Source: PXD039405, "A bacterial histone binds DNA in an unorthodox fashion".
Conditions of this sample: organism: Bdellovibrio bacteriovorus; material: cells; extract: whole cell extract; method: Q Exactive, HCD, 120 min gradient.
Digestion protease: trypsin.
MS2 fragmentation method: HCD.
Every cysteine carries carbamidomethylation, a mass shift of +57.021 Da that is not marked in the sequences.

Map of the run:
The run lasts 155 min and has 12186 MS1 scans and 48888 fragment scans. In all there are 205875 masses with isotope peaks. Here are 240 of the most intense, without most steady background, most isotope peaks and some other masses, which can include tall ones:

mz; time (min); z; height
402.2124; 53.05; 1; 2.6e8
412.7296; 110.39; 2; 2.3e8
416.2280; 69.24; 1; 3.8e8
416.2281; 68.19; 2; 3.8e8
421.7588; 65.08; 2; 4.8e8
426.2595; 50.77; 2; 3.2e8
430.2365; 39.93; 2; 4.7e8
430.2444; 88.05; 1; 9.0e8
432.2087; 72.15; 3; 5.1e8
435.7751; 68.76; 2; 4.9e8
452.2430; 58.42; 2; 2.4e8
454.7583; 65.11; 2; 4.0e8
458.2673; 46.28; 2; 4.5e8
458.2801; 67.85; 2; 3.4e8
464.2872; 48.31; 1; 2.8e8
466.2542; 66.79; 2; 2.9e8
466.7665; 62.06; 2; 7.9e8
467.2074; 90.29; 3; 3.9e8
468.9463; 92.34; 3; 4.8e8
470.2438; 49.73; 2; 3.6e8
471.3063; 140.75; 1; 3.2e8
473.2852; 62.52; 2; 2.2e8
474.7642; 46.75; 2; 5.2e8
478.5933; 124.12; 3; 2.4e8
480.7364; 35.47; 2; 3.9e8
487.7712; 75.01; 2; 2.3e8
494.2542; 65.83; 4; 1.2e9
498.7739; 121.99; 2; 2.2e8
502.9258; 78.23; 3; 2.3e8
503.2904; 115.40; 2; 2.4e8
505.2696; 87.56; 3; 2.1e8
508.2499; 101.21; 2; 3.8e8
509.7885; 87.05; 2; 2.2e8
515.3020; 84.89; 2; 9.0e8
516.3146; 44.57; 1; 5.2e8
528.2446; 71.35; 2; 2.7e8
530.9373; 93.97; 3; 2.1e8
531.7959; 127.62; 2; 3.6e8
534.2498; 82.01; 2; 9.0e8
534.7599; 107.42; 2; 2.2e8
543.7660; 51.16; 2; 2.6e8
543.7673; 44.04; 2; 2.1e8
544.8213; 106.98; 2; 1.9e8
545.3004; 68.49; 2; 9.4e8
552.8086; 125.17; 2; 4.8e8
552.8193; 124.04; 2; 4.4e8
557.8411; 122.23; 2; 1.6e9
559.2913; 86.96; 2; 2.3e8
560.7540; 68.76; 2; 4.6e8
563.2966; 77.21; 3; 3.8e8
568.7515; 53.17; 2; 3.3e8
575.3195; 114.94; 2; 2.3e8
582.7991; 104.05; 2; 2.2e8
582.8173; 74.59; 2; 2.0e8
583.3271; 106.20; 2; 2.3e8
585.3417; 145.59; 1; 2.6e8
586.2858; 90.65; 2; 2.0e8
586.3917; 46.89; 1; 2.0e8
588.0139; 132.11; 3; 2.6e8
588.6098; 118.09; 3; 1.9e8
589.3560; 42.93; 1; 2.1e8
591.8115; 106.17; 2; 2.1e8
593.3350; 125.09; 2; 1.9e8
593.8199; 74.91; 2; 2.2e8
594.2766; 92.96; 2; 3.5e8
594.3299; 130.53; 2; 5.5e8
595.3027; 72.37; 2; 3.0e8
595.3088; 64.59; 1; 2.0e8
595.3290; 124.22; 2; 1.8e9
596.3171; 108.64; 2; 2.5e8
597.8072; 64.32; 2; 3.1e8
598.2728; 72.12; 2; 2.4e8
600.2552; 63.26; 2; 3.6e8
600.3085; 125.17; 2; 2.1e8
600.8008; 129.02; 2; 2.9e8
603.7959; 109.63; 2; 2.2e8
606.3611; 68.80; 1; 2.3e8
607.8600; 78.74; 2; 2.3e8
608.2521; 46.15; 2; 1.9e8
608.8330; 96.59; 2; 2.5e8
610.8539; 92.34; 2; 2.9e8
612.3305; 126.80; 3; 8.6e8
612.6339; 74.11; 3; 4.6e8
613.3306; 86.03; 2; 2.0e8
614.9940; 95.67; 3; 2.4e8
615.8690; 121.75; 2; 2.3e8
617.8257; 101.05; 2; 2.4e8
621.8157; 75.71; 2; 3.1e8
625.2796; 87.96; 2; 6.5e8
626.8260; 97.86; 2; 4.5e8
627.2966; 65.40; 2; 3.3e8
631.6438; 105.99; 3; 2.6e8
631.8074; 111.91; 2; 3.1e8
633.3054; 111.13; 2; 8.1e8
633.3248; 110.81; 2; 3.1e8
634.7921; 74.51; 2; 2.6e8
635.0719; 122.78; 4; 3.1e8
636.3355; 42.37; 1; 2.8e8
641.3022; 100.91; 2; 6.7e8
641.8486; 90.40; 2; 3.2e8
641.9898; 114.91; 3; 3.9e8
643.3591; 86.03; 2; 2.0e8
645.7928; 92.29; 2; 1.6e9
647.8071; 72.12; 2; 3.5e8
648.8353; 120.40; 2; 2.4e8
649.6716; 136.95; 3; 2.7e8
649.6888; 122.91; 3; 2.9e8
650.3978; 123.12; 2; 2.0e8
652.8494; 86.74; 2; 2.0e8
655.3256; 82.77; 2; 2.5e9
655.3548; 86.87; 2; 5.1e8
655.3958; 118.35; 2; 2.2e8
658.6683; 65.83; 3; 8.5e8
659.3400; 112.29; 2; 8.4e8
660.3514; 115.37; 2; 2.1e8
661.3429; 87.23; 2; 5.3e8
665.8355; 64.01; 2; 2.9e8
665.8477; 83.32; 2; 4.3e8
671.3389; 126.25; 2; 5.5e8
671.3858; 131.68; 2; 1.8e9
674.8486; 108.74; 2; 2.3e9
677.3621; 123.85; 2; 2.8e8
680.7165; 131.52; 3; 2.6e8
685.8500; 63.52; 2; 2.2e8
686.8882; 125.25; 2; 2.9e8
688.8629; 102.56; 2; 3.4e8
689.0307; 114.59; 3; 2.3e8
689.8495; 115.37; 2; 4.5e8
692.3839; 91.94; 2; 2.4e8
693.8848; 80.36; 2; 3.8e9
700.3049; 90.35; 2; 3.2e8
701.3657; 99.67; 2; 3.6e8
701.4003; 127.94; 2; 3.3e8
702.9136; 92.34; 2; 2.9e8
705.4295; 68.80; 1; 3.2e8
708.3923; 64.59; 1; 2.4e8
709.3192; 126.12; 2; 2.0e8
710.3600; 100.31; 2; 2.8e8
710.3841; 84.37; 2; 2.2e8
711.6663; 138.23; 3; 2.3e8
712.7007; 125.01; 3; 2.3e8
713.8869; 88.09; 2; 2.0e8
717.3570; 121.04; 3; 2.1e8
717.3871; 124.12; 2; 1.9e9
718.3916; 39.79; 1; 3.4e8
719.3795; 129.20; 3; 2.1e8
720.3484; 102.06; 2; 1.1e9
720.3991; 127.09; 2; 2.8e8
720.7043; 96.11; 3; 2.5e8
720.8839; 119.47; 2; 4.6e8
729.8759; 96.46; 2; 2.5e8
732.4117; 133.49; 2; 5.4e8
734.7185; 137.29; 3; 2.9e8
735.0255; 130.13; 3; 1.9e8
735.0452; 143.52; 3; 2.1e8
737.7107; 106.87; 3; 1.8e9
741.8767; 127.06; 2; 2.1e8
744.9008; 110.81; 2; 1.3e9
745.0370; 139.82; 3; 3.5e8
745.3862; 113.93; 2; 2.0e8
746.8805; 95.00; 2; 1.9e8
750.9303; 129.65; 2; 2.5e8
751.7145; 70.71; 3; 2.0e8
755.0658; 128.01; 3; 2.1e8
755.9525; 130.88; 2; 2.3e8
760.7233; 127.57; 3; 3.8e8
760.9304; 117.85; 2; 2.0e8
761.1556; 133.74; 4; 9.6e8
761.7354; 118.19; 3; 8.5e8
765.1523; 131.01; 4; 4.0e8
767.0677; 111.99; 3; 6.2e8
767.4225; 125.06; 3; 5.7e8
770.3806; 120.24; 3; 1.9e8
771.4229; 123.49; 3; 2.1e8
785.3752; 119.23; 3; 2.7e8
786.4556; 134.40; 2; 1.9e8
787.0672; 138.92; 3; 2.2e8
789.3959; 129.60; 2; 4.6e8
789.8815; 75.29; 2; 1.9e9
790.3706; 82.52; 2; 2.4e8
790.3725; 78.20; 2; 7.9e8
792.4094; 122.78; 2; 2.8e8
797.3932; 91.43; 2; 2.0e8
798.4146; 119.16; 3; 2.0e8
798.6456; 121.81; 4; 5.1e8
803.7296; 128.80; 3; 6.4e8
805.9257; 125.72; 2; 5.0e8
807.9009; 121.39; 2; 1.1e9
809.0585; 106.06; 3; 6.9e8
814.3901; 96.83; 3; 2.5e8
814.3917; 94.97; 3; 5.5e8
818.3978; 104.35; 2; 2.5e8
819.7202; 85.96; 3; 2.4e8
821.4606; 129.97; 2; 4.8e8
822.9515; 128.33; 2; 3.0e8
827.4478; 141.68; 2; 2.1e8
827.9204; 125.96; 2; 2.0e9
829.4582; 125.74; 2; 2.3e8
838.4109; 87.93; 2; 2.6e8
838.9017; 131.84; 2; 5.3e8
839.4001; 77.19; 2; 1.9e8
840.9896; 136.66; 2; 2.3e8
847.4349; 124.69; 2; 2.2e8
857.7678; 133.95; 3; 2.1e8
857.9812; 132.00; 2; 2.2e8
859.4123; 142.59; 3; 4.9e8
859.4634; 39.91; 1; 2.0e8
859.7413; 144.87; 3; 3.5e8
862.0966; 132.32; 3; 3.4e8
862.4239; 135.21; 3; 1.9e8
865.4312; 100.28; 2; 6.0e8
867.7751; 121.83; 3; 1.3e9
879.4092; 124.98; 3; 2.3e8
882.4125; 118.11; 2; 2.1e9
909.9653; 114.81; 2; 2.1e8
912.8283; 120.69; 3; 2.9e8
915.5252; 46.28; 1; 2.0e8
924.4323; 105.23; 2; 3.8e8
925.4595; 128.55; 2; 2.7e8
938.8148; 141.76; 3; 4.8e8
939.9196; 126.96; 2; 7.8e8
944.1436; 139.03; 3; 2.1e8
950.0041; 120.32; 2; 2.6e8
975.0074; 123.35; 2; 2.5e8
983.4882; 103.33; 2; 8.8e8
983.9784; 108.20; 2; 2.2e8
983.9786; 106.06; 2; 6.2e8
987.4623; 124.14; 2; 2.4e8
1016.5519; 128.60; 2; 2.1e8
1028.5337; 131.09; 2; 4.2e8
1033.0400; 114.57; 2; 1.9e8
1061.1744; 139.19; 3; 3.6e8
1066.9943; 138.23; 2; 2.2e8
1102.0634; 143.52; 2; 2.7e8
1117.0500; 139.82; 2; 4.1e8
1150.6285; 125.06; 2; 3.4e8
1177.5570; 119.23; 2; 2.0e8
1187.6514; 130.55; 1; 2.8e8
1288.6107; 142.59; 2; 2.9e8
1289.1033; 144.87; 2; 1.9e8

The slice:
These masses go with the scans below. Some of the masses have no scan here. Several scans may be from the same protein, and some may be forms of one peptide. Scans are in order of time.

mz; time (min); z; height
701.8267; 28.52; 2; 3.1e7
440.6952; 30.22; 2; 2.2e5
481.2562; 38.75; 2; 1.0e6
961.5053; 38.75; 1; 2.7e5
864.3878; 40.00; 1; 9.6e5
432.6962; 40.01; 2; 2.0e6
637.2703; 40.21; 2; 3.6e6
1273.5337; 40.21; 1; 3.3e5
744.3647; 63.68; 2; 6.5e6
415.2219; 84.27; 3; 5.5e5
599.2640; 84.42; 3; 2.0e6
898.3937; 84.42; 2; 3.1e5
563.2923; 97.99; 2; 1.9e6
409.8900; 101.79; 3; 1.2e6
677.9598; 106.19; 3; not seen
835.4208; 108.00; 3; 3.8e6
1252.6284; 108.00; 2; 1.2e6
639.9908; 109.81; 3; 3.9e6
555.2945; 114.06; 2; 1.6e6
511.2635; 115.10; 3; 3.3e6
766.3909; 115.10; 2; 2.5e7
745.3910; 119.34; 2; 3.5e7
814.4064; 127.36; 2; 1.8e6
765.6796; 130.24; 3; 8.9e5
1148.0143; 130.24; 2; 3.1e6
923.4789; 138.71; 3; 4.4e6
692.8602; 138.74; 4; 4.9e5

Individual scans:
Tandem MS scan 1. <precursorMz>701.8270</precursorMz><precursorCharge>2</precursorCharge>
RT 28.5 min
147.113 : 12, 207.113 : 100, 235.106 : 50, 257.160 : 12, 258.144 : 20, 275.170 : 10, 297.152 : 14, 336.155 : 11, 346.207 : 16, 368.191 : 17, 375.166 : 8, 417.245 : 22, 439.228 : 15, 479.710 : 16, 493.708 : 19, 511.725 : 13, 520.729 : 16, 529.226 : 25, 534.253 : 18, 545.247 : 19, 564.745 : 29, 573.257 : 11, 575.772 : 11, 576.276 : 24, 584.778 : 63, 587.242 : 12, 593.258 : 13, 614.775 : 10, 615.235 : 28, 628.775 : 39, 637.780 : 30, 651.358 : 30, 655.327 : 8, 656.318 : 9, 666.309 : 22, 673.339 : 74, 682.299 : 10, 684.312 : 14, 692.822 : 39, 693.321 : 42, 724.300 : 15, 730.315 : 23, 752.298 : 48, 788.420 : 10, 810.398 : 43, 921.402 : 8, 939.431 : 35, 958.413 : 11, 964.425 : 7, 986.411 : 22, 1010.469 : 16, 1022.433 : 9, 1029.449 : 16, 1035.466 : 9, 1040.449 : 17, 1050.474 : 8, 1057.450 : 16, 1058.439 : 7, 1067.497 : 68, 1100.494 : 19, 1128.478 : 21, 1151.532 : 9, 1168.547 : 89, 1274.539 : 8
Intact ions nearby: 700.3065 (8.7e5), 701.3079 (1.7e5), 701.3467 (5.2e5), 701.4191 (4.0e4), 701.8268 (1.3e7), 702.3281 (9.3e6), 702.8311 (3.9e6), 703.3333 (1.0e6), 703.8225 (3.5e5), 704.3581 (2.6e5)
Potential peptides: no reliable match

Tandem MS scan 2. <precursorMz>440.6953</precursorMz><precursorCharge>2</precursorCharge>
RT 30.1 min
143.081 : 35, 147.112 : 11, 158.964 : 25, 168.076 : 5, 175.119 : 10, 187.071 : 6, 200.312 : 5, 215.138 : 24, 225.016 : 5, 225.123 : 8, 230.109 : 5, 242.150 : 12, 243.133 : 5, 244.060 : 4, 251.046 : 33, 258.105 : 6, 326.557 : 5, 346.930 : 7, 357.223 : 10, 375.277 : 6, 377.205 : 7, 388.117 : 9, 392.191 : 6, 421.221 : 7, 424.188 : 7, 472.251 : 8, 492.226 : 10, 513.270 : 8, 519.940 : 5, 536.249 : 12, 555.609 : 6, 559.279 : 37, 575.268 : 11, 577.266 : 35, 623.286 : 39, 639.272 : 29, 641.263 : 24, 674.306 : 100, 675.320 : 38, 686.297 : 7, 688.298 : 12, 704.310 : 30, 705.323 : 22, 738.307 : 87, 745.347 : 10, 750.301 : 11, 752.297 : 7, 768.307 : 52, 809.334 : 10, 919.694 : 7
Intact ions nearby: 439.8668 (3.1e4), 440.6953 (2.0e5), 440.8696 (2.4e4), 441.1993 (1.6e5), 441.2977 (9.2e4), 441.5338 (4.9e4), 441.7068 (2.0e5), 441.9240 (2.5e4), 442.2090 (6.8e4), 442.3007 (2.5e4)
Potential peptides:
  AADSDM[+15.9949]VR (high)
Source protein: Protein translocase subunit SecE (secE, Q6MJ01)
Peak labels:
y1+: 175.119
y3+: 421.221
y4+: 536.249
y5+: 623.286
y6+: 738.307
y7+: 809.334
b2+: 143.081
b3+: 258.105
y3-CH4SO+: 357.223
y4-CH4SO+: 472.251
y5-CH4SO+: 559.279
y6-CH4SO+: 674.306
y7-CH4SO+: 745.347
a3+: 230.109

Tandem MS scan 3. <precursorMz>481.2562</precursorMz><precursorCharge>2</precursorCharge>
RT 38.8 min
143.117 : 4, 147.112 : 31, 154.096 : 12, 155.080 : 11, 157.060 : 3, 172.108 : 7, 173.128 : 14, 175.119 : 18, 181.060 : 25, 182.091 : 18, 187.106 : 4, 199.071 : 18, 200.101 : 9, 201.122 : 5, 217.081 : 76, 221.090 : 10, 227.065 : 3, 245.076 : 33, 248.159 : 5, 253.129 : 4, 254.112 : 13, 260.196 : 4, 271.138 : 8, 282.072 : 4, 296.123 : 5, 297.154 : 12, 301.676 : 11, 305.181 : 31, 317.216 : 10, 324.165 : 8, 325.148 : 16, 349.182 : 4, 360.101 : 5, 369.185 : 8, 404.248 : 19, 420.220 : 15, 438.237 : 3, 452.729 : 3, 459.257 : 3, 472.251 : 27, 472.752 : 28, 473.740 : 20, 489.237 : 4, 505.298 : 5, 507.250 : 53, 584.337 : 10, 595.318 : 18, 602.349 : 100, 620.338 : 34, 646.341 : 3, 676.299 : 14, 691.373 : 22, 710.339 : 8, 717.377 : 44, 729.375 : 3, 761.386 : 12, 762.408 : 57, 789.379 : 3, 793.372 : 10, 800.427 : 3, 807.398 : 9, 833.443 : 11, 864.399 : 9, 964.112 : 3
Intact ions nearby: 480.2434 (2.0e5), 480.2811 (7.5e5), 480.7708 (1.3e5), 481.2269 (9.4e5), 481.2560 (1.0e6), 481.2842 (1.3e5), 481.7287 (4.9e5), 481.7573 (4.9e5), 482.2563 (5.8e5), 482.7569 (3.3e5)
Potential peptides:
  QAAALSASSR (high)
Source protein: Methyl accepting chemotaxis protein (tsr, Q6MMZ7)
Peak labels:
y1+: 175.119
y3+: 349.182
y4+: 420.220
y5+: 507.250
y6+: 620.338
y7+: 691.373
y8+: 762.408
y9+: 833.443
b2+: 200.101
b3+: 271.138
y5-H2O+: 489.237
b2-H2O+: 182.091
b3-H2O+: 253.129
b3-NH3+: 254.112
b4-H2O+: 324.165
b4-NH3+: 325.148
b5-NH3+: 438.237
b7-H2O+: 595.318
a2+: 172.108
prec-H2O++: 472.251
prec-H2O++ isotope: 472.752

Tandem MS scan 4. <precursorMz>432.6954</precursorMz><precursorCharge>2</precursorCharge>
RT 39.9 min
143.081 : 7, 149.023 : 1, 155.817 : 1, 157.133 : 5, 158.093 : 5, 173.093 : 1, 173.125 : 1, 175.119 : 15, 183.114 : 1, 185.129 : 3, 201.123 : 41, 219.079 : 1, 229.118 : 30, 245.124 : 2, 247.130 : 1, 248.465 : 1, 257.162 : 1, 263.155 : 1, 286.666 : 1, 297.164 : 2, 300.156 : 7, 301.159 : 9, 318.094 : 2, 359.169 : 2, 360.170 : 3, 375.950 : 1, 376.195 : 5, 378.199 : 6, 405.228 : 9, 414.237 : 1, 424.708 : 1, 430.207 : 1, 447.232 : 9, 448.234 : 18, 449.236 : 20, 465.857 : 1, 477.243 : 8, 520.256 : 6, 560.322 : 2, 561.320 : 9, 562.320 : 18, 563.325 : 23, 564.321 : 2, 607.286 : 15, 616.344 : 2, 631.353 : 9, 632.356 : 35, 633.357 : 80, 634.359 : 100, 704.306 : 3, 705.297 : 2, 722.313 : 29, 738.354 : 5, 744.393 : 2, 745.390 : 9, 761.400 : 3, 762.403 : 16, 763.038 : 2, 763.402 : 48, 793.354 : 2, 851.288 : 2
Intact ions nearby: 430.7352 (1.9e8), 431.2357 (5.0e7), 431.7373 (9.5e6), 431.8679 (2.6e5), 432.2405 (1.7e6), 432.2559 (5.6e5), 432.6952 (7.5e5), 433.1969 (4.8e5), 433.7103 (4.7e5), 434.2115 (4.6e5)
Against scan 2, the neutral mass is about 16.00 Da lighter. Shared peaks include scan 2's b2+ and y1+. Shifted by that mass: scan 2's y3+ to 405.228, y4+ to 520.256, y5+ to 607.286, y6+ to 722.313.
Potential peptides:
  AADSDMVR (fairly high)
Source protein: Protein translocase subunit SecE (secE, Q6MJ01)
Peak labels:
y1+: 175.119
y3+: 405.228
y4+: 520.256
y5+: 607.286
y6+: 722.313
y7+: 793.354
b2+: 143.081
y1-NH3+: 158.093
y2-NH3+: 257.162
y6-H2O+: 704.306

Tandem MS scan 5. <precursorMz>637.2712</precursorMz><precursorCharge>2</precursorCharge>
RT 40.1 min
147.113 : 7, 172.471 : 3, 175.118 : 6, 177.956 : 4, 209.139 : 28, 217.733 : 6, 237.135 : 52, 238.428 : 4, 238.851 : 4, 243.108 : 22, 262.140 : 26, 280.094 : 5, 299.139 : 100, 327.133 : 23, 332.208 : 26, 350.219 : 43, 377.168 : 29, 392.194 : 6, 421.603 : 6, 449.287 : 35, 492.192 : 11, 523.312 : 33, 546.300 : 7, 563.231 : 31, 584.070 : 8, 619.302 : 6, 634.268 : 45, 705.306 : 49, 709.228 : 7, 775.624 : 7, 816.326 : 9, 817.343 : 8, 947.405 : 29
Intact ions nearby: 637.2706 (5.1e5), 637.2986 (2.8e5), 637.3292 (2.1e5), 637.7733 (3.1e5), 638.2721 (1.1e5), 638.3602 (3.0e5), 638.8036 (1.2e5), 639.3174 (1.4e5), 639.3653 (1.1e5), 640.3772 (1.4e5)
Potential peptides:
  YYNQAAADDDK (high)
Source protein: Methyl accepting chemotaxis protein (tsr, Q6MMZ7)
Peak labels:
y1+: 147.113
y2+: 262.140
y3+: 377.168
y4+: 492.192
y5+: 563.231
y6+: 634.268
y7+: 705.306
y9+: 947.405
b2+: 327.133
a2+: 299.139
int NQ: 243.108

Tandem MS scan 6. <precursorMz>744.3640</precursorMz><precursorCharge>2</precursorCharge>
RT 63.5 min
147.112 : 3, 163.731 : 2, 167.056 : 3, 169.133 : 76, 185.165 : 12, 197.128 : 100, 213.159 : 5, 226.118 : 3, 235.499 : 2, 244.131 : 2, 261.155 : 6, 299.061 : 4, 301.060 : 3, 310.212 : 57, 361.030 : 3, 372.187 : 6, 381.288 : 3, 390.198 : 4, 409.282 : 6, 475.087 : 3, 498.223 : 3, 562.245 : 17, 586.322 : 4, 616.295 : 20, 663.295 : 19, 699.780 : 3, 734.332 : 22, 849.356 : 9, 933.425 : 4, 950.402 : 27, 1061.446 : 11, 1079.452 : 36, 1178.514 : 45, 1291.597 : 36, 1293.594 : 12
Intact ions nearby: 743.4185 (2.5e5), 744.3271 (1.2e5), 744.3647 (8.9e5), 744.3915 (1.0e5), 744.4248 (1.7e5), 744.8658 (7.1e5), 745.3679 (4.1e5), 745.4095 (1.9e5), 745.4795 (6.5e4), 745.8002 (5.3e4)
Potential peptides: not identified

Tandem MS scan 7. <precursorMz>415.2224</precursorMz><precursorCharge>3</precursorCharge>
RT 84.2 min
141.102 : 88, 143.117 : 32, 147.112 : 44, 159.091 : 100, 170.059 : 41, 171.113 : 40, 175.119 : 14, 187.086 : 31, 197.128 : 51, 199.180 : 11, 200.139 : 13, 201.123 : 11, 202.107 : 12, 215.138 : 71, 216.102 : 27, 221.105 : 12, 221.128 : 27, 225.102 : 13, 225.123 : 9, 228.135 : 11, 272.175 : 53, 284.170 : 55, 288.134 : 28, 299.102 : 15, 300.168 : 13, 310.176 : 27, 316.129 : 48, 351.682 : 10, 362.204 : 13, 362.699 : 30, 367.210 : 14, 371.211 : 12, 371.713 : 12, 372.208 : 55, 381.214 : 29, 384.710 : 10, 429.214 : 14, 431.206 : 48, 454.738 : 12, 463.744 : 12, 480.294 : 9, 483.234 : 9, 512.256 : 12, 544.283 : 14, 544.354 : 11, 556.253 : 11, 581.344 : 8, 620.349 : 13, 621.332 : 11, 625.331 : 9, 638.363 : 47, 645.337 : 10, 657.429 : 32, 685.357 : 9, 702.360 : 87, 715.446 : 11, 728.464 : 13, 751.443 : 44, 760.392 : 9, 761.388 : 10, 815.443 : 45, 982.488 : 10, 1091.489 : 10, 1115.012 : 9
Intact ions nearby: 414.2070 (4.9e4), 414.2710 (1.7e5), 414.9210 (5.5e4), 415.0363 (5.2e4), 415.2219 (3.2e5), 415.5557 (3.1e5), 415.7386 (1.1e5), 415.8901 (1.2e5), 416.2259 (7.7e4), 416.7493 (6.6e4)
Potential peptides:
  LWEIGTIM[+15.9949]HK (high)
Source protein: Methyl accepting chemotaxis protein (tsr, Q6MMZ7)
Peak labels:
y1+: 147.112
y2+: 284.170
y3+: 431.206
y4+: 544.283
y5+: 645.337
y6+: 702.360
y6++: 351.682
y7+: 815.443
b2+: 300.168
b3+: 429.214
y3-CH4SO+: 367.210
y4-CH4SO+: 480.294
y6-CH4SO+: 638.363
y7-CH4SO+: 751.443
y8-H2O++: 463.744
a2+: 272.175
imm(W): 159.091

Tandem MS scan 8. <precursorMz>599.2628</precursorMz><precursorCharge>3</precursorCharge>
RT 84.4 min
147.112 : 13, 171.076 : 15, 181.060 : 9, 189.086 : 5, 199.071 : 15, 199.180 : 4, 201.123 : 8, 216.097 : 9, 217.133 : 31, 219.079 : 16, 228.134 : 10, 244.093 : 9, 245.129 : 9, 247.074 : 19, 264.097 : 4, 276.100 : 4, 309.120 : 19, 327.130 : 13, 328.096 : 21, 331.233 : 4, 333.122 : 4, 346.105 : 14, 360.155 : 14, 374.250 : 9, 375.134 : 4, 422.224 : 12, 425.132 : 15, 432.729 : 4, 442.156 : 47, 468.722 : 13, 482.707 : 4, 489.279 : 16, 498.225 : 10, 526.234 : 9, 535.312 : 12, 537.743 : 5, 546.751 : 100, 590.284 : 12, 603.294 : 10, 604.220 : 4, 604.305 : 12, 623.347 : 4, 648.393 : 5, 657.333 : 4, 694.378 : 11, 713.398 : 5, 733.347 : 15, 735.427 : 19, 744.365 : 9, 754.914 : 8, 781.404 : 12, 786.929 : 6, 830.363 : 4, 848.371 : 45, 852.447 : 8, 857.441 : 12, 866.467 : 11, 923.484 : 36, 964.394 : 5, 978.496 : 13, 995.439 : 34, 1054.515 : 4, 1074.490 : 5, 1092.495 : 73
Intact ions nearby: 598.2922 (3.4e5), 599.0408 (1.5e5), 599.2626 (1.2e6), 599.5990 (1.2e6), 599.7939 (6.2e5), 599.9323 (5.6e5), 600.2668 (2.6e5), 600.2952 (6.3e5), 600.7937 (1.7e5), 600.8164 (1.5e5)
Potential peptides:
  ESQDMIPFDEDDRAK (high)
Source protein: Methyl accepting chemotaxis protein (tsr, Q6MMZ7)
Peak labels:
y1+: 147.112
y3+: 374.250
y4+: 489.279
y5+: 604.305
y6+: 733.347
y7+: 848.371
y8+: 995.439
y8++: 498.225
y9+: 1092.495
y9++: 546.751
y10++: 603.294
y2-NH3+: 201.123
y7-H2O+: 830.363
y9-H2O+: 1074.490
y9-H2O++: 537.743
b2-H2O+: 199.071
b3-H2O+: 327.130
b4-H2O+: 442.156
a2+: 189.086
int SQ: 216.097
int PF-CO: 217.133
int DM-CO: 219.079
int QD: 244.093
int PF: 245.129
int DM: 247.074
int DMI: 360.155
int QDM: 375.134
int PFDED: 604.220
Probably co-isolated: SGMGMSIISTSK (2+, m/z 599.79): b3+ 276.100, b4+ 333.122, y4+ 422.224, y5+ 535.312, y6+ 648.393, y7+ 735.427, y8+ 866.467, y9+ 923.484

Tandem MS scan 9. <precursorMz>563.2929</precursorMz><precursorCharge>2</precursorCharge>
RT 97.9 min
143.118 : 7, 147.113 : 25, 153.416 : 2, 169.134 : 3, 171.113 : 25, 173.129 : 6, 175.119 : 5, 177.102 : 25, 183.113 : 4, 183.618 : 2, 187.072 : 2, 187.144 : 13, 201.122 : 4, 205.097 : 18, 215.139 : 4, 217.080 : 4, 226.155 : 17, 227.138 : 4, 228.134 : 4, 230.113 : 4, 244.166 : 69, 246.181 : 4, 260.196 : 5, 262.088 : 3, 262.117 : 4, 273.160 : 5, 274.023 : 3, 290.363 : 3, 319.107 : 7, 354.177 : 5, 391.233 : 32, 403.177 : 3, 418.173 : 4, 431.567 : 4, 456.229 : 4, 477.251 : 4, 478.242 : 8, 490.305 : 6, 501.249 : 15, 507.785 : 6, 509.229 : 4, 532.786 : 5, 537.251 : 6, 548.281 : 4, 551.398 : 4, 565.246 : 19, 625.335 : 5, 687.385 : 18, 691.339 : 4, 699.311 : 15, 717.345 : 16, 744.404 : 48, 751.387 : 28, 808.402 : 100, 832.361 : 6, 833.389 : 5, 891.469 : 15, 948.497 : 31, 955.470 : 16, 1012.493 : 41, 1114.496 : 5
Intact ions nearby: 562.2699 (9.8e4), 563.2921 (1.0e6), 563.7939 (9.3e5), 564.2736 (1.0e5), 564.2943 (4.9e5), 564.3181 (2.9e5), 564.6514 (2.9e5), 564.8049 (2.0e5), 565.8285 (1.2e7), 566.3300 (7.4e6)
Potential peptides:
  LGFGGGM[+15.9949]VFPK (high)
Source protein: Uncharacterized protein (Bd1106, Q6MNX2)
Peak labels:
y1+: 147.113
y2+: 244.166
y3+: 391.233
y4+: 490.305
y7+: 751.387
y8+: 808.402
y9+: 955.470
y9++: 478.242
y10+: 1012.493
b2+: 171.113
y2-H2O+: 226.155
y2-NH3+: 227.138
y7-CH4SO+: 687.385
y8-CH4SO+: 744.404
y9-CH4SO+: 891.469
y10-CH4SO+: 948.497
b8-H2O+: 717.345
a2+: 143.118
int GF-CO: 177.102
int GF: 205.097
int GGM[+15.9949]: 262.088
int GFG: 262.117
int GGGM[+15.9949]: 319.107

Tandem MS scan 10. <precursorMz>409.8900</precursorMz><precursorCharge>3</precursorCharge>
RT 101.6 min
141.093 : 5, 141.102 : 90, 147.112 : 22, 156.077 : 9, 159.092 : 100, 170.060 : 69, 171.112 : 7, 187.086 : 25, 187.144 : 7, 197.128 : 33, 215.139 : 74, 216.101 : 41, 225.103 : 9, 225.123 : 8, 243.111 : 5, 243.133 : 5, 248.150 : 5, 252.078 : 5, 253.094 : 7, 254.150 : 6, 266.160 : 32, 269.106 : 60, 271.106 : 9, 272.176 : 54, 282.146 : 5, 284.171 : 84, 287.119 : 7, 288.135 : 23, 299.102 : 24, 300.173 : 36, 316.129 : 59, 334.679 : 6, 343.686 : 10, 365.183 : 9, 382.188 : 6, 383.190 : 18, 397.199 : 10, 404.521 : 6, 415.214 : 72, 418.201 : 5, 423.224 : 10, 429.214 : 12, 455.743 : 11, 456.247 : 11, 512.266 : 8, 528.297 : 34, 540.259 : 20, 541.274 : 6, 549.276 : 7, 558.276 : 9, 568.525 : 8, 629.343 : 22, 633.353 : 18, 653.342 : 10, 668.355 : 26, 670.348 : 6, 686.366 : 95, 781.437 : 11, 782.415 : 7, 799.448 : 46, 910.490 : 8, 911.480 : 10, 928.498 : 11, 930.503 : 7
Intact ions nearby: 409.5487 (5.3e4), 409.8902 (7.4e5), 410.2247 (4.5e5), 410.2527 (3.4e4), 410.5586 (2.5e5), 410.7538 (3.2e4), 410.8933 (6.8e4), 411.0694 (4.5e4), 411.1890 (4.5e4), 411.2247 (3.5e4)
Compared with scan 7, the neutral mass is about 16.00 Da lighter. The peaks in common include scan 7's b2+, b3+, y1+ and y2+. Moved by the same mass, divided by the ion's charge: scan 7's y3+ to 415.214, y4+ to 528.297, y5+ to 629.343, y6+ to 686.366, y6++ to 343.686.
Potential peptides:
  LWEIGTIMHK (high)
Source protein: Methyl accepting chemotaxis protein (tsr, Q6MMZ7)
Peak labels:
y1+: 147.112
y2+: 284.171
y3+: 415.214
y4+: 528.297
y5+: 629.343
y6+: 686.366
y6++: 343.686
y7+: 799.448
y8+: 928.498
b2+: 300.173
b3+: 429.214
b9++: 541.274
y2-H2O+: 266.160
y3-H2O+: 397.199
y6-H2O+: 668.355
y6-H2O++: 334.679
y7-H2O+: 781.437
y7-NH3+: 782.415
y8-H2O+: 910.490
y8-NH3+: 911.480
y8-H2O++: 455.743
y9-NH3++: 549.276
a2+: 272.176
int IG: 171.112
int TI-CO: 187.144
int TI-H2O: 197.128
int TI: 215.139
int EI-H2O: 225.123
int EI: 243.133
int MH: 269.106
int WE-CO: 288.135
int WE: 316.129
int IMH: 382.188
imm(W): 159.092
y8-H2O++ isotope: 456.247

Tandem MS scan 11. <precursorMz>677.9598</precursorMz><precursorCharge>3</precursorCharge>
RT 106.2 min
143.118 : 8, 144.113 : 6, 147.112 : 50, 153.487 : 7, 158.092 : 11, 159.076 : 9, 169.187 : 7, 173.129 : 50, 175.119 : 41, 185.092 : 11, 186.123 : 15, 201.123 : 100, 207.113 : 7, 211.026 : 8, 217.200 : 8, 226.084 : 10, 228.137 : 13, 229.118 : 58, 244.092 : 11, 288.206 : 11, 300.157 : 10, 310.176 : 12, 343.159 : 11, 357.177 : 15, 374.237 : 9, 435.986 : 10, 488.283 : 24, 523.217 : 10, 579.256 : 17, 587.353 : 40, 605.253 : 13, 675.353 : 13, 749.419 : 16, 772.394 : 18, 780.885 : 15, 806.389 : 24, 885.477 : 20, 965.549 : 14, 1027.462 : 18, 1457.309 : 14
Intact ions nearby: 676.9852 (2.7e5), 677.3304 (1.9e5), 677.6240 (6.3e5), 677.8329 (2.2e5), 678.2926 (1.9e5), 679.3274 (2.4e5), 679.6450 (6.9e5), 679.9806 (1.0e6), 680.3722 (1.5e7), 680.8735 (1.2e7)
Potential peptides: unknown

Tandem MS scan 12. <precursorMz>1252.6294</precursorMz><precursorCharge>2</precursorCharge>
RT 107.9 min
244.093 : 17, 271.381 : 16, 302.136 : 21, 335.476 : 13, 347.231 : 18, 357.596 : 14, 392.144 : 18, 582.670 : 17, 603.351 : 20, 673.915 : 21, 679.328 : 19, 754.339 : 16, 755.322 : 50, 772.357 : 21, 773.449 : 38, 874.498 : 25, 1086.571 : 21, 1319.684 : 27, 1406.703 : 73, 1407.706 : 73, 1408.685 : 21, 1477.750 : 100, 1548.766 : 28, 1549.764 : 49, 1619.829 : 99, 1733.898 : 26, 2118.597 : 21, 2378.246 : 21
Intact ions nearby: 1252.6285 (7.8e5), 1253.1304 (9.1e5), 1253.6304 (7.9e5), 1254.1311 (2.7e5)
Potential peptides:
  VSDLNNEIAAASSEQTTGIQQISK (fairly high)
Source protein: Methyl accepting chemotaxis protein (tsr, Q6MMZ7)
Peak labels:
y3+: 347.231
y5+: 603.351
y7+: 773.449
y8+: 874.498
y12+: 1319.684
y13+: 1406.703
y14+: 1477.750
y15+: 1548.766
y16+: 1619.829
b3+: 302.136
b7+: 772.357
y10-NH3+: 1086.571
b7-H2O+: 754.339
b7-NH3+: 755.322
int NE: 244.093
y13+ isotope: 1407.706
y15+ isotope: 1549.764

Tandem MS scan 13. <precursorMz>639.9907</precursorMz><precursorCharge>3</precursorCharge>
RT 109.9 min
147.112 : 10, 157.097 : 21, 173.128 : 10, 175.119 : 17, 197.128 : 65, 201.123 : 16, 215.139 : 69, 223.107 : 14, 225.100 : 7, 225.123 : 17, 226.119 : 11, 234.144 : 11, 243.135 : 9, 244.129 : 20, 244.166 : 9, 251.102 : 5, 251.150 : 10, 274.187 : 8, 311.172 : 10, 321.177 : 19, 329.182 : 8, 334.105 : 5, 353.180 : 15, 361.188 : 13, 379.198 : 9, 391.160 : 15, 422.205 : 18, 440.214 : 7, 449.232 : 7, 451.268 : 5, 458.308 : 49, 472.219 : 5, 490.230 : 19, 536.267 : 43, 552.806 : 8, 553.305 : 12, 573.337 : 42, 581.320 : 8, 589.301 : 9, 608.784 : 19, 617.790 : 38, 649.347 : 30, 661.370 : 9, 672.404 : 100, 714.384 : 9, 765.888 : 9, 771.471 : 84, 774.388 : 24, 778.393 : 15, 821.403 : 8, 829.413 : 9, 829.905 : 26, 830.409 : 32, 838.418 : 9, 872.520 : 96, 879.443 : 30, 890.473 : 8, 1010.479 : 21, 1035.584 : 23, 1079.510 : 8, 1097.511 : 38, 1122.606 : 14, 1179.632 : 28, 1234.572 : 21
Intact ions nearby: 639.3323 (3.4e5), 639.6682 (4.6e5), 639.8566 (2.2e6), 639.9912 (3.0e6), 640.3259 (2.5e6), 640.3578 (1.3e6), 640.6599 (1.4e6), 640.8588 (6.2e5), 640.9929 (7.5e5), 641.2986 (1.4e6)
Potential peptides:
  EIQSLIHSMTEISQSSK (high)
Source protein: Methyl accepting chemotaxis protein (tsr, Q6MMZ7)
Peak labels:
y1+: 147.112
y2+: 234.144
y3+: 321.177
y4+: 449.232
y4++: 225.123
y5+: 536.267
y6+: 649.347
y7+: 778.393
y8+: 879.443
y9+: 1010.479
y10+: 1097.511
y11+: 1234.572
y11++: 617.790
y14++: 774.388
y15++: 838.418
b2+: 243.135
y10-H2O+: 1079.510
y11-H2O++: 608.784
y15-H2O++: 829.413
y15-NH3++: 829.905
b3-H2O+: 353.180
b4-H2O+: 440.214
b8-H2O+: 890.473
a2+: 215.139
int IQS-H2O: 311.172
int IQS: 329.182
int SLIH: 451.268
y15-NH3++ isotope: 830.409
Probably co-isolated: VGSYTVVDALVR (2+, m/z 639.86): b2+ 157.097, y1+ 175.119, b3+ 244.129, y2+ 274.187, y4+ 458.308, y5+ 573.337, y6+ 672.404, y7+ 771.471, b8+ 821.403, y8+ 872.520, y9+ 1035.584, y11+ 1179.632

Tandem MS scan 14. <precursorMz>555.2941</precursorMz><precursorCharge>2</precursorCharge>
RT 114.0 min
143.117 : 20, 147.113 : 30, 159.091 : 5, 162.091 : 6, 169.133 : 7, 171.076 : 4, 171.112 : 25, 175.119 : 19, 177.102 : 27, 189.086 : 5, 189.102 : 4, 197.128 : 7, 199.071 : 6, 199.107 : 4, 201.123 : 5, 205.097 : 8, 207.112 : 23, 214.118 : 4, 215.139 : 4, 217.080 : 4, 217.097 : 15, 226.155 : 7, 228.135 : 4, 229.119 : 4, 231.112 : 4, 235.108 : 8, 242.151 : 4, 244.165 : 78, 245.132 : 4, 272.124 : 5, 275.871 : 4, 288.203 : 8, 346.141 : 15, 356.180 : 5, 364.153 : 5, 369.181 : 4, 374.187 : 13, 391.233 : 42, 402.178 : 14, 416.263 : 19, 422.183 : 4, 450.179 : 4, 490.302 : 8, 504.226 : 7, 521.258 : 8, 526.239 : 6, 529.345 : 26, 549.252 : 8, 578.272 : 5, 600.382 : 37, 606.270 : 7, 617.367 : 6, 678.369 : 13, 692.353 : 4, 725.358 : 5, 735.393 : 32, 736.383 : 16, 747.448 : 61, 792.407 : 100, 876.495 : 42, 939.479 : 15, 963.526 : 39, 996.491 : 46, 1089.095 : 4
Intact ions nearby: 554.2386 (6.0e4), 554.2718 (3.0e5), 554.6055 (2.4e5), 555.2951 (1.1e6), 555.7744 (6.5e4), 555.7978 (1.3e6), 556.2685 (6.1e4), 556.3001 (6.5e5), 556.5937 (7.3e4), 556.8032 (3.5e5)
Compared with scan 9, this peptide measures about 16.00 Da lighter. Shared peaks include that scan's b2+, y1+, y2+, y3+ and y4+. Moved by the same mass: scan 9's y7+ to 735.393, y8+ to 792.407, y9+ to 939.479, y10+ to 996.491.
Potential peptides:
  LGFGGGMVFPK (high)
Source protein: Uncharacterized protein (Bd1106, Q6MNX2)
Peak labels:
y1+: 147.113
y2+: 244.165
y3+: 391.233
y4+: 490.302
y6+: 678.369
y7+: 735.393
y8+: 792.407
y9+: 939.479
y10+: 996.491
b2+: 171.112
y2-H2O+: 226.155
a2+: 143.117
int GF-CO: 177.102
int GF: 205.097

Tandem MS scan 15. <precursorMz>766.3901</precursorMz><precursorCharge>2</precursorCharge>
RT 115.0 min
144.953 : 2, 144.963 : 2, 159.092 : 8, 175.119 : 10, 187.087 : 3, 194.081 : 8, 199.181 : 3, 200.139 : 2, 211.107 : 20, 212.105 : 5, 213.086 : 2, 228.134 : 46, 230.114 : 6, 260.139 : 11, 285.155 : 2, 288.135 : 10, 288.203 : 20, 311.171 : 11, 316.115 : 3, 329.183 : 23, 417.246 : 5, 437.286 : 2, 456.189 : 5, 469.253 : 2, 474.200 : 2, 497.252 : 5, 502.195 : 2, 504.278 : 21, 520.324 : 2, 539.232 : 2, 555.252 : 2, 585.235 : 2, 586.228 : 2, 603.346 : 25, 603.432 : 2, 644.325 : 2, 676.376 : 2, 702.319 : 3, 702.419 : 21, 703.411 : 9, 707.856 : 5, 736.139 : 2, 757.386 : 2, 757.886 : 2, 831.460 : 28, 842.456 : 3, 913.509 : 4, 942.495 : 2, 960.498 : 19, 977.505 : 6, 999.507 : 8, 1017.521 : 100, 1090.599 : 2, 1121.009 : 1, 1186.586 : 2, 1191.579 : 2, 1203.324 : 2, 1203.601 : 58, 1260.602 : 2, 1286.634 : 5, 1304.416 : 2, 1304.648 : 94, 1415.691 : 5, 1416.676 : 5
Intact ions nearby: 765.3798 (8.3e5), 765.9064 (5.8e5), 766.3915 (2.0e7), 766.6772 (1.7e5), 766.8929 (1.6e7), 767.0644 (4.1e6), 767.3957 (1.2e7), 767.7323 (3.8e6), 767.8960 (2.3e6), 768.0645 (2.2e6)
Potential peptides:
  VQTWGEEVVSEIR (high)
Source protein: Protein translocase subunit SecE (secE, Q6MJ01)
Peak labels:
y1+: 175.119
y2+: 288.203
y3+: 417.246
y4+: 504.278
y5+: 603.346
y6+: 702.419
y7+: 831.460
y8+: 960.498
y9+: 1017.521
y10+: 1203.601
y11+: 1304.648
b2+: 228.134
b3+: 329.183
y8-H2O+: 942.495
y9-H2O+: 999.507
y11-H2O+: 1286.634
y12-NH3+: 1415.691
y12-H2O++: 707.856
b2-NH3+: 211.107
b3-H2O+: 311.171
b4-H2O+: 497.252
b5-NH3+: 555.252
a2+: 200.139
prec-H2O++: 757.386
int QT-H2O: 212.105
int QT: 230.114
int TW-CO: 260.139
int TW: 288.135
int GEE: 316.115
int TWGE: 474.200
int WGEE: 502.195
imm(W): 159.092
prec-H2O++ isotope: 757.886

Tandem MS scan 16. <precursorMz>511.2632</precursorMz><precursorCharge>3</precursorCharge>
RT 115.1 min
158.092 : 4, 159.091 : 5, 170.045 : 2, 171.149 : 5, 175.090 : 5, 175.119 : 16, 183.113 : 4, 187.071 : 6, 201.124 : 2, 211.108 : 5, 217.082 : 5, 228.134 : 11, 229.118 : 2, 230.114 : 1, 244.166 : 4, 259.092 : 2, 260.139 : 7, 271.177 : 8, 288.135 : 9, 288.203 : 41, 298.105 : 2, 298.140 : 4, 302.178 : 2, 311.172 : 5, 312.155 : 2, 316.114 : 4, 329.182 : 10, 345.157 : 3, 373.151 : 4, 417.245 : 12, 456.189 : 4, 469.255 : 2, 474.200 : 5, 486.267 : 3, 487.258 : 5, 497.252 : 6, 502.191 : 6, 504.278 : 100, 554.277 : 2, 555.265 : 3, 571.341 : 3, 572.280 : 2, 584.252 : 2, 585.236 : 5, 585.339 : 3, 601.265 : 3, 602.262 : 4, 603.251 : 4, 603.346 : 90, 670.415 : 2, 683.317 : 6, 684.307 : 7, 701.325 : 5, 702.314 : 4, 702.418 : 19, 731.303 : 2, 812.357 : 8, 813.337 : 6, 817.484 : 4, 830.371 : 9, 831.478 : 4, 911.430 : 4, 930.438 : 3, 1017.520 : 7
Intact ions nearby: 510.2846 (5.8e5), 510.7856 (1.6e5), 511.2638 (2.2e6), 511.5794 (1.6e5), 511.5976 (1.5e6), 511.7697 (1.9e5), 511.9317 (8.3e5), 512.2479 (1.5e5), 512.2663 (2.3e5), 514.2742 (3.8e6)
The same neutral mass as scan 15, at another charge and at about the same time. Recurring here: scan 15's b3+, y1+, y2+, y3+, y4+, y5+, y6+ and y9+.
Potential peptides:
  VQTWGEEVVSEIR (fairly high)
Source protein: Protein translocase subunit SecE (secE, Q6MJ01)
Peak labels:
y1+: 175.119
y2+: 288.203
y3+: 417.245
y4+: 504.278
y5+: 603.346
y5++: 302.178
y6+: 702.418
y9+: 1017.520
b2+: 228.134
b3+: 329.182
b5+: 572.280
b6+: 701.325
b7+: 830.371
y1-NH3+: 158.092
y2-NH3+: 271.177
y4-H2O+: 486.267
y5-H2O+: 585.339
b2-NH3+: 211.108
b3-H2O+: 311.172
b3-NH3+: 312.155
b4-H2O+: 497.252
b5-H2O+: 554.277
b6-H2O+: 683.317
b6-NH3+: 684.307
b7-H2O+: 812.357
b7-NH3+: 813.337
b8-H2O+: 911.430
int GE: 187.071
int EV-CO: 201.124
int SE: 217.082
int EV: 229.118
int QT: 230.114
int EE: 259.092
int TW-CO: 260.139
int TW: 288.135
int GEE-H2O: 298.105
int GEE: 316.114
int TWG: 345.157
int WGE: 373.151
int TWGE: 474.200
int WGEE: 502.191
imm(W): 159.091

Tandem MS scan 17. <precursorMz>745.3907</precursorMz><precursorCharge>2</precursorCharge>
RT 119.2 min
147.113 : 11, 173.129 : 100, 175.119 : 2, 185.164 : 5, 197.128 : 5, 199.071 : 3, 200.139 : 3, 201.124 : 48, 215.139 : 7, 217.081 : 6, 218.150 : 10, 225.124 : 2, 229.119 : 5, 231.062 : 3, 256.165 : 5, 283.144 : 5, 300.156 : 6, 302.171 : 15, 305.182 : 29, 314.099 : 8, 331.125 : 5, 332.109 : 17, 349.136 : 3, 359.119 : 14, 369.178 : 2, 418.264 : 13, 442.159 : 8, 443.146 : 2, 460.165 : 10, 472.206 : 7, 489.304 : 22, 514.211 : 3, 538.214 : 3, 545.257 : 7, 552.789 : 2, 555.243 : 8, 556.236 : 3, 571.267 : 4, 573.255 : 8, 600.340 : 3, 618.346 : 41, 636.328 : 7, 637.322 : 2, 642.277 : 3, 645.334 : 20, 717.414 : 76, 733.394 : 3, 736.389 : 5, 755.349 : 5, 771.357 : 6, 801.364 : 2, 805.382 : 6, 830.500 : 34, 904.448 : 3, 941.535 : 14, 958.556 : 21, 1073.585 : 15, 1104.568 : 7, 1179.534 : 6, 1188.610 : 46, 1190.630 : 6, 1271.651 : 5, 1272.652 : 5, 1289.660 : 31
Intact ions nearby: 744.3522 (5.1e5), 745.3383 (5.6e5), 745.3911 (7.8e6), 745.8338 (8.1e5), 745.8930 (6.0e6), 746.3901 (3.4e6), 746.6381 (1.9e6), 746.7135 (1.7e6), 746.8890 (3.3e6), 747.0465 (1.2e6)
Potential peptides: unassigned

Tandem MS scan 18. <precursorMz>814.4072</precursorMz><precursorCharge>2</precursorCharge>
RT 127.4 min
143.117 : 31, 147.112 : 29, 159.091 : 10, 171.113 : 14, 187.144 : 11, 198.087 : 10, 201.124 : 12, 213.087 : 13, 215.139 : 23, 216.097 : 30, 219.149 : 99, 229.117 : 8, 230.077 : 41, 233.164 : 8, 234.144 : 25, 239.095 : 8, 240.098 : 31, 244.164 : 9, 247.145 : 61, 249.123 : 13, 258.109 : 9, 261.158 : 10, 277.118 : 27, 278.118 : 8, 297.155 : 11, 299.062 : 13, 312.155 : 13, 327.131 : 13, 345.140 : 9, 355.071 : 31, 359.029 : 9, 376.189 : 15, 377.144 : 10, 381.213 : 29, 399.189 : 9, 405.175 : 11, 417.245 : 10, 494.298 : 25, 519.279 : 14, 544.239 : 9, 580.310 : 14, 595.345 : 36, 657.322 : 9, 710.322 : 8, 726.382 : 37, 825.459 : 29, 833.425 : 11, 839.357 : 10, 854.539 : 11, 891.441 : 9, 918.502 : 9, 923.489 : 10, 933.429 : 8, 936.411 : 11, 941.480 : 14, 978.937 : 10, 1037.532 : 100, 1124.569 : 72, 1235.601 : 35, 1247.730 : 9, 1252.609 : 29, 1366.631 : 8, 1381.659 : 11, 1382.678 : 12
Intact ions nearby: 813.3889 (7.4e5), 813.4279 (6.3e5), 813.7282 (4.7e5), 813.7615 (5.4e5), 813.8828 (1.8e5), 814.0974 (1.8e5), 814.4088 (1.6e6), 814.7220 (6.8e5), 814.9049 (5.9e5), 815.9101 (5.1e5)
Potential peptides:
  VFEQSPDVMTLFSK (high)
Source protein: Lipase maturation factor 2 (Bd1274, Q6MNI0)
Peak labels:
y1+: 147.112
y2+: 234.144
y3+: 381.213
y4+: 494.298
y5+: 595.345
y6+: 726.382
y7+: 825.459
y9+: 1037.532
y9++: 519.279
y10+: 1124.569
y11+: 1252.609
y12+: 1381.659
b2+: 247.145
b3+: 376.189
y11-NH3+: 1235.601
a2+: 219.149
int TL-CO: 187.144
int QS-H2O: 198.087
int PD: 213.087
int TL: 215.139
int QS: 216.097
int LF-CO: 233.164
int EQ-H2O: 240.098
int FE-CO: 249.123
int EQ: 258.109
int LF: 261.158
int FE: 277.118
int PDV: 312.155
int EQS-H2O: 327.131
int EQS: 345.140
int SPDV: 399.189
int FEQ: 405.175

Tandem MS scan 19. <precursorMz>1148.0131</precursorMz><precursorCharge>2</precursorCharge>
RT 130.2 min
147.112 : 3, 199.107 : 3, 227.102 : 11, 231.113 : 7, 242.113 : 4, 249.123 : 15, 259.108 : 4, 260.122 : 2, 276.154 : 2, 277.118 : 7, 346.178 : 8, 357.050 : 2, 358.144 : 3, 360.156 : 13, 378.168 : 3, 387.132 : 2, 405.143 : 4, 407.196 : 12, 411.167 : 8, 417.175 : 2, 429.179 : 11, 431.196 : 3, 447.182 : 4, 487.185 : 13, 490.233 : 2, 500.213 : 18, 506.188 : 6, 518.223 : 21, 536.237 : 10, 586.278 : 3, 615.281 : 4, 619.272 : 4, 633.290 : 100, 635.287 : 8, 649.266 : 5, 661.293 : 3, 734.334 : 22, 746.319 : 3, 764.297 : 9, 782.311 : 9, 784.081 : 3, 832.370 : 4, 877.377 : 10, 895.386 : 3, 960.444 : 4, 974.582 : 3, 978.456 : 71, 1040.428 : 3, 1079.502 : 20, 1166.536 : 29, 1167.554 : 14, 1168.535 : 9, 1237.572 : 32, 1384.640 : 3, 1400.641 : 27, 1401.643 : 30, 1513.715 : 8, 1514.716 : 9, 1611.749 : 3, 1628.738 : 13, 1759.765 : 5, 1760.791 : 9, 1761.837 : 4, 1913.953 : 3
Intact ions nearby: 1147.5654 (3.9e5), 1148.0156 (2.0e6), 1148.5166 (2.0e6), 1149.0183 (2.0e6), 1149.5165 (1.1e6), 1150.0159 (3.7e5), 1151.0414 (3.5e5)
Potential peptides:
  EFTSAMDLYASTPFTPEMEK (high)
Source protein: Methyl accepting chemotaxis protein (tsr, Q6MMZ7)
Peak labels:
y1+: 147.112
y2+: 276.154
y3+: 407.196
y5+: 633.290
y6+: 734.334
y8+: 978.456
y9+: 1079.502
y10+: 1166.536
y11+: 1237.572
y12+: 1400.641
y13+: 1513.715
y14+: 1628.738
b2+: 277.118
b3+: 378.168
b5+: 536.237
b7+: 782.311
b8+: 895.386
b16+: 1759.765
y5-H2O+: 615.281
y8-H2O+: 960.444
b2-H2O+: 259.108
b3-H2O+: 360.156
b4-H2O+: 447.182
b5-H2O+: 518.223
b6-H2O+: 649.266
b7-H2O+: 764.297
b8-H2O+: 877.377
b9-H2O+: 1040.428
a2+: 249.123
int TP: 199.107
int PE: 227.102
int TSA-H2O: 242.113
int TSA: 260.122
int TPF: 346.178
int PEM: 358.144
int SAMD: 405.143
int AMDL: 431.196
int PEME: 487.185
y12+ isotope: 1401.643
y13+ isotope: 1514.716

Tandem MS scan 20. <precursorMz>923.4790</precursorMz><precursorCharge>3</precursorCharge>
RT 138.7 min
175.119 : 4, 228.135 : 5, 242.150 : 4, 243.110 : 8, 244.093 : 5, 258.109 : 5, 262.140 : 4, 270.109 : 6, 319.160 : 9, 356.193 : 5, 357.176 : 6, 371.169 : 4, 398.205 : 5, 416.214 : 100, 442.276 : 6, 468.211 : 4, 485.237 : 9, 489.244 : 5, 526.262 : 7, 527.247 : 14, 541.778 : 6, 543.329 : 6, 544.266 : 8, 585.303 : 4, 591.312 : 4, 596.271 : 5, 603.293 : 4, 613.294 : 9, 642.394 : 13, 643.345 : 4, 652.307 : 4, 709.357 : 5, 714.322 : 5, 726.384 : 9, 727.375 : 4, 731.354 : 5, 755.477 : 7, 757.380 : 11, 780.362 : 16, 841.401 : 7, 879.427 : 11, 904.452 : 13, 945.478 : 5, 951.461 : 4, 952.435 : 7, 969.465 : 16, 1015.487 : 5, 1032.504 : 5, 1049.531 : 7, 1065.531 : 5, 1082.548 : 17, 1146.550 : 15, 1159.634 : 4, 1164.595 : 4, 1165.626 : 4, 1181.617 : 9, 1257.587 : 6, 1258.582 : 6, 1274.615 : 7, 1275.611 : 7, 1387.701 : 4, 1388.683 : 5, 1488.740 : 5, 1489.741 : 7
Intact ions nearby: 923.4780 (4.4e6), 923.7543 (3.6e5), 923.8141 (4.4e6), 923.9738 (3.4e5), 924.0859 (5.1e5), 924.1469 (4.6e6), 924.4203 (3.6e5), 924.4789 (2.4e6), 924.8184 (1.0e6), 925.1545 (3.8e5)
Potential peptides:
  LNQEQIDQLVVTLQNQFNVQPGDK (high)
Source protein: Uncharacterized protein (Bd1106, Q6MNX2)
Peak labels:
y2+: 262.140
y3+: 319.160
y4+: 416.214
y5+: 544.266
y6+: 643.345
y7+: 757.380
y8+: 904.452
y9+: 1032.504
y10+: 1146.550
y11+: 1274.615
y12+: 1387.701
y13+: 1488.740
b2+: 228.135
b3+: 356.193
b4+: 485.237
b5+: 613.294
b6+: 726.384
b7+: 841.401
b8+: 969.465
b9+: 1082.548
b10+: 1181.617
y4-H2O+: 398.205
y5-H2O+: 526.262
y5-NH3+: 527.247
y9-NH3+: 1015.487
y11-NH3+: 1257.587
b4-NH3+: 468.211
b5-NH3+: 596.271
b6-NH3+: 709.357
b8-H2O+: 951.461
b8-NH3+: 952.435
b9-NH3+: 1065.531
b10-NH3+: 1164.595
a5+: 585.303
int QI: 242.150
int NQ: 243.110
int DQ: 244.093
int QE: 258.109
int PGD: 270.109
int QID: 357.176
int QNQ: 371.169
int QFNV: 489.244
y11-NH3+ isotope: 1258.582
y11+ isotope: 1275.611
y13+ isotope: 1489.741

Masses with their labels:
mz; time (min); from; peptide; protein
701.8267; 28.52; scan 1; unknown; -
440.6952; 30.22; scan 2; AADSDM[+15.9949]VR; secE
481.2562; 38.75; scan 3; QAAALSASSR; tsr
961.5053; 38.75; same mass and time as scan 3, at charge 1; QAAALSASSR; tsr
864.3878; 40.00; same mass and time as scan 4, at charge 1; AADSDMVR; secE
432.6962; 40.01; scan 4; AADSDMVR; secE
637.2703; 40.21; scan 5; YYNQAAADDDK; tsr
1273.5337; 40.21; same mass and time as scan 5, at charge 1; YYNQAAADDDK; tsr
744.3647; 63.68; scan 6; unknown; -
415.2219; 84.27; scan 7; LWEIGTIM[+15.9949]HK; tsr
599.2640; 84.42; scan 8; ESQDMIPFDEDDRAK; tsr
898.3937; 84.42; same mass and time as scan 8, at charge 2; ESQDMIPFDEDDRAK; tsr
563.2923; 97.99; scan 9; LGFGGGM[+15.9949]VFPK; Uncharacterized protein (Q6MNX2)
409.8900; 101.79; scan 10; LWEIGTIMHK; tsr
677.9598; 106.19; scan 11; unknown; -
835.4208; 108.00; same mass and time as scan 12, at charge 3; VSDLNNEIAAASSEQTTGIQQISK; tsr
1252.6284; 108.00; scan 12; VSDLNNEIAAASSEQTTGIQQISK; tsr
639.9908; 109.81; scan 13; EIQSLIHSMTEISQSSK; tsr
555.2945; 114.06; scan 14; LGFGGGMVFPK; Uncharacterized protein (Q6MNX2)
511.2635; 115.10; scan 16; VQTWGEEVVSEIR; secE
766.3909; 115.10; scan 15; VQTWGEEVVSEIR; secE
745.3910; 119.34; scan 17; unknown; -
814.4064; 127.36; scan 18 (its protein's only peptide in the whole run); VFEQSPDVMTLFSK; Lipase maturation factor 2 (Q6MNI0) (rests on one peptide)
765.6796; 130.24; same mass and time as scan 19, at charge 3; EFTSAMDLYASTPFTPEMEK; tsr
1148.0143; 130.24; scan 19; EFTSAMDLYASTPFTPEMEK; tsr
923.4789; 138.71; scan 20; LNQEQIDQLVVTLQNQFNVQPGDK; Uncharacterized protein (Q6MNX2)
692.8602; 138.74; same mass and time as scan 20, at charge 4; LNQEQIDQLVVTLQNQFNVQPGDK; Uncharacterized protein (Q6MNX2)

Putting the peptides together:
- Scans 2, 4, 15 and 16: 2 peptides of Protein translocase subunit SecE (secE, Q6MJ01). These scans cover residues 41-48 and 69-81 of its 125 residues.
- Scans 3, 5, 7, 8, 10, 12, 13 and 19: 7 peptides of Methyl accepting chemotaxis protein (tsr, Q6MMZ7). These scans cover residues 82-101, 143-152, 160-170, 271-280, 289-305, 398-421 and 511-525 of its 532 residues.
- Scans 9, 14 and 20: 2 peptides of Uncharacterized protein (Bd1106, Q6MNX2). These scans cover residues 48-71 and 186-196 of its 205 residues.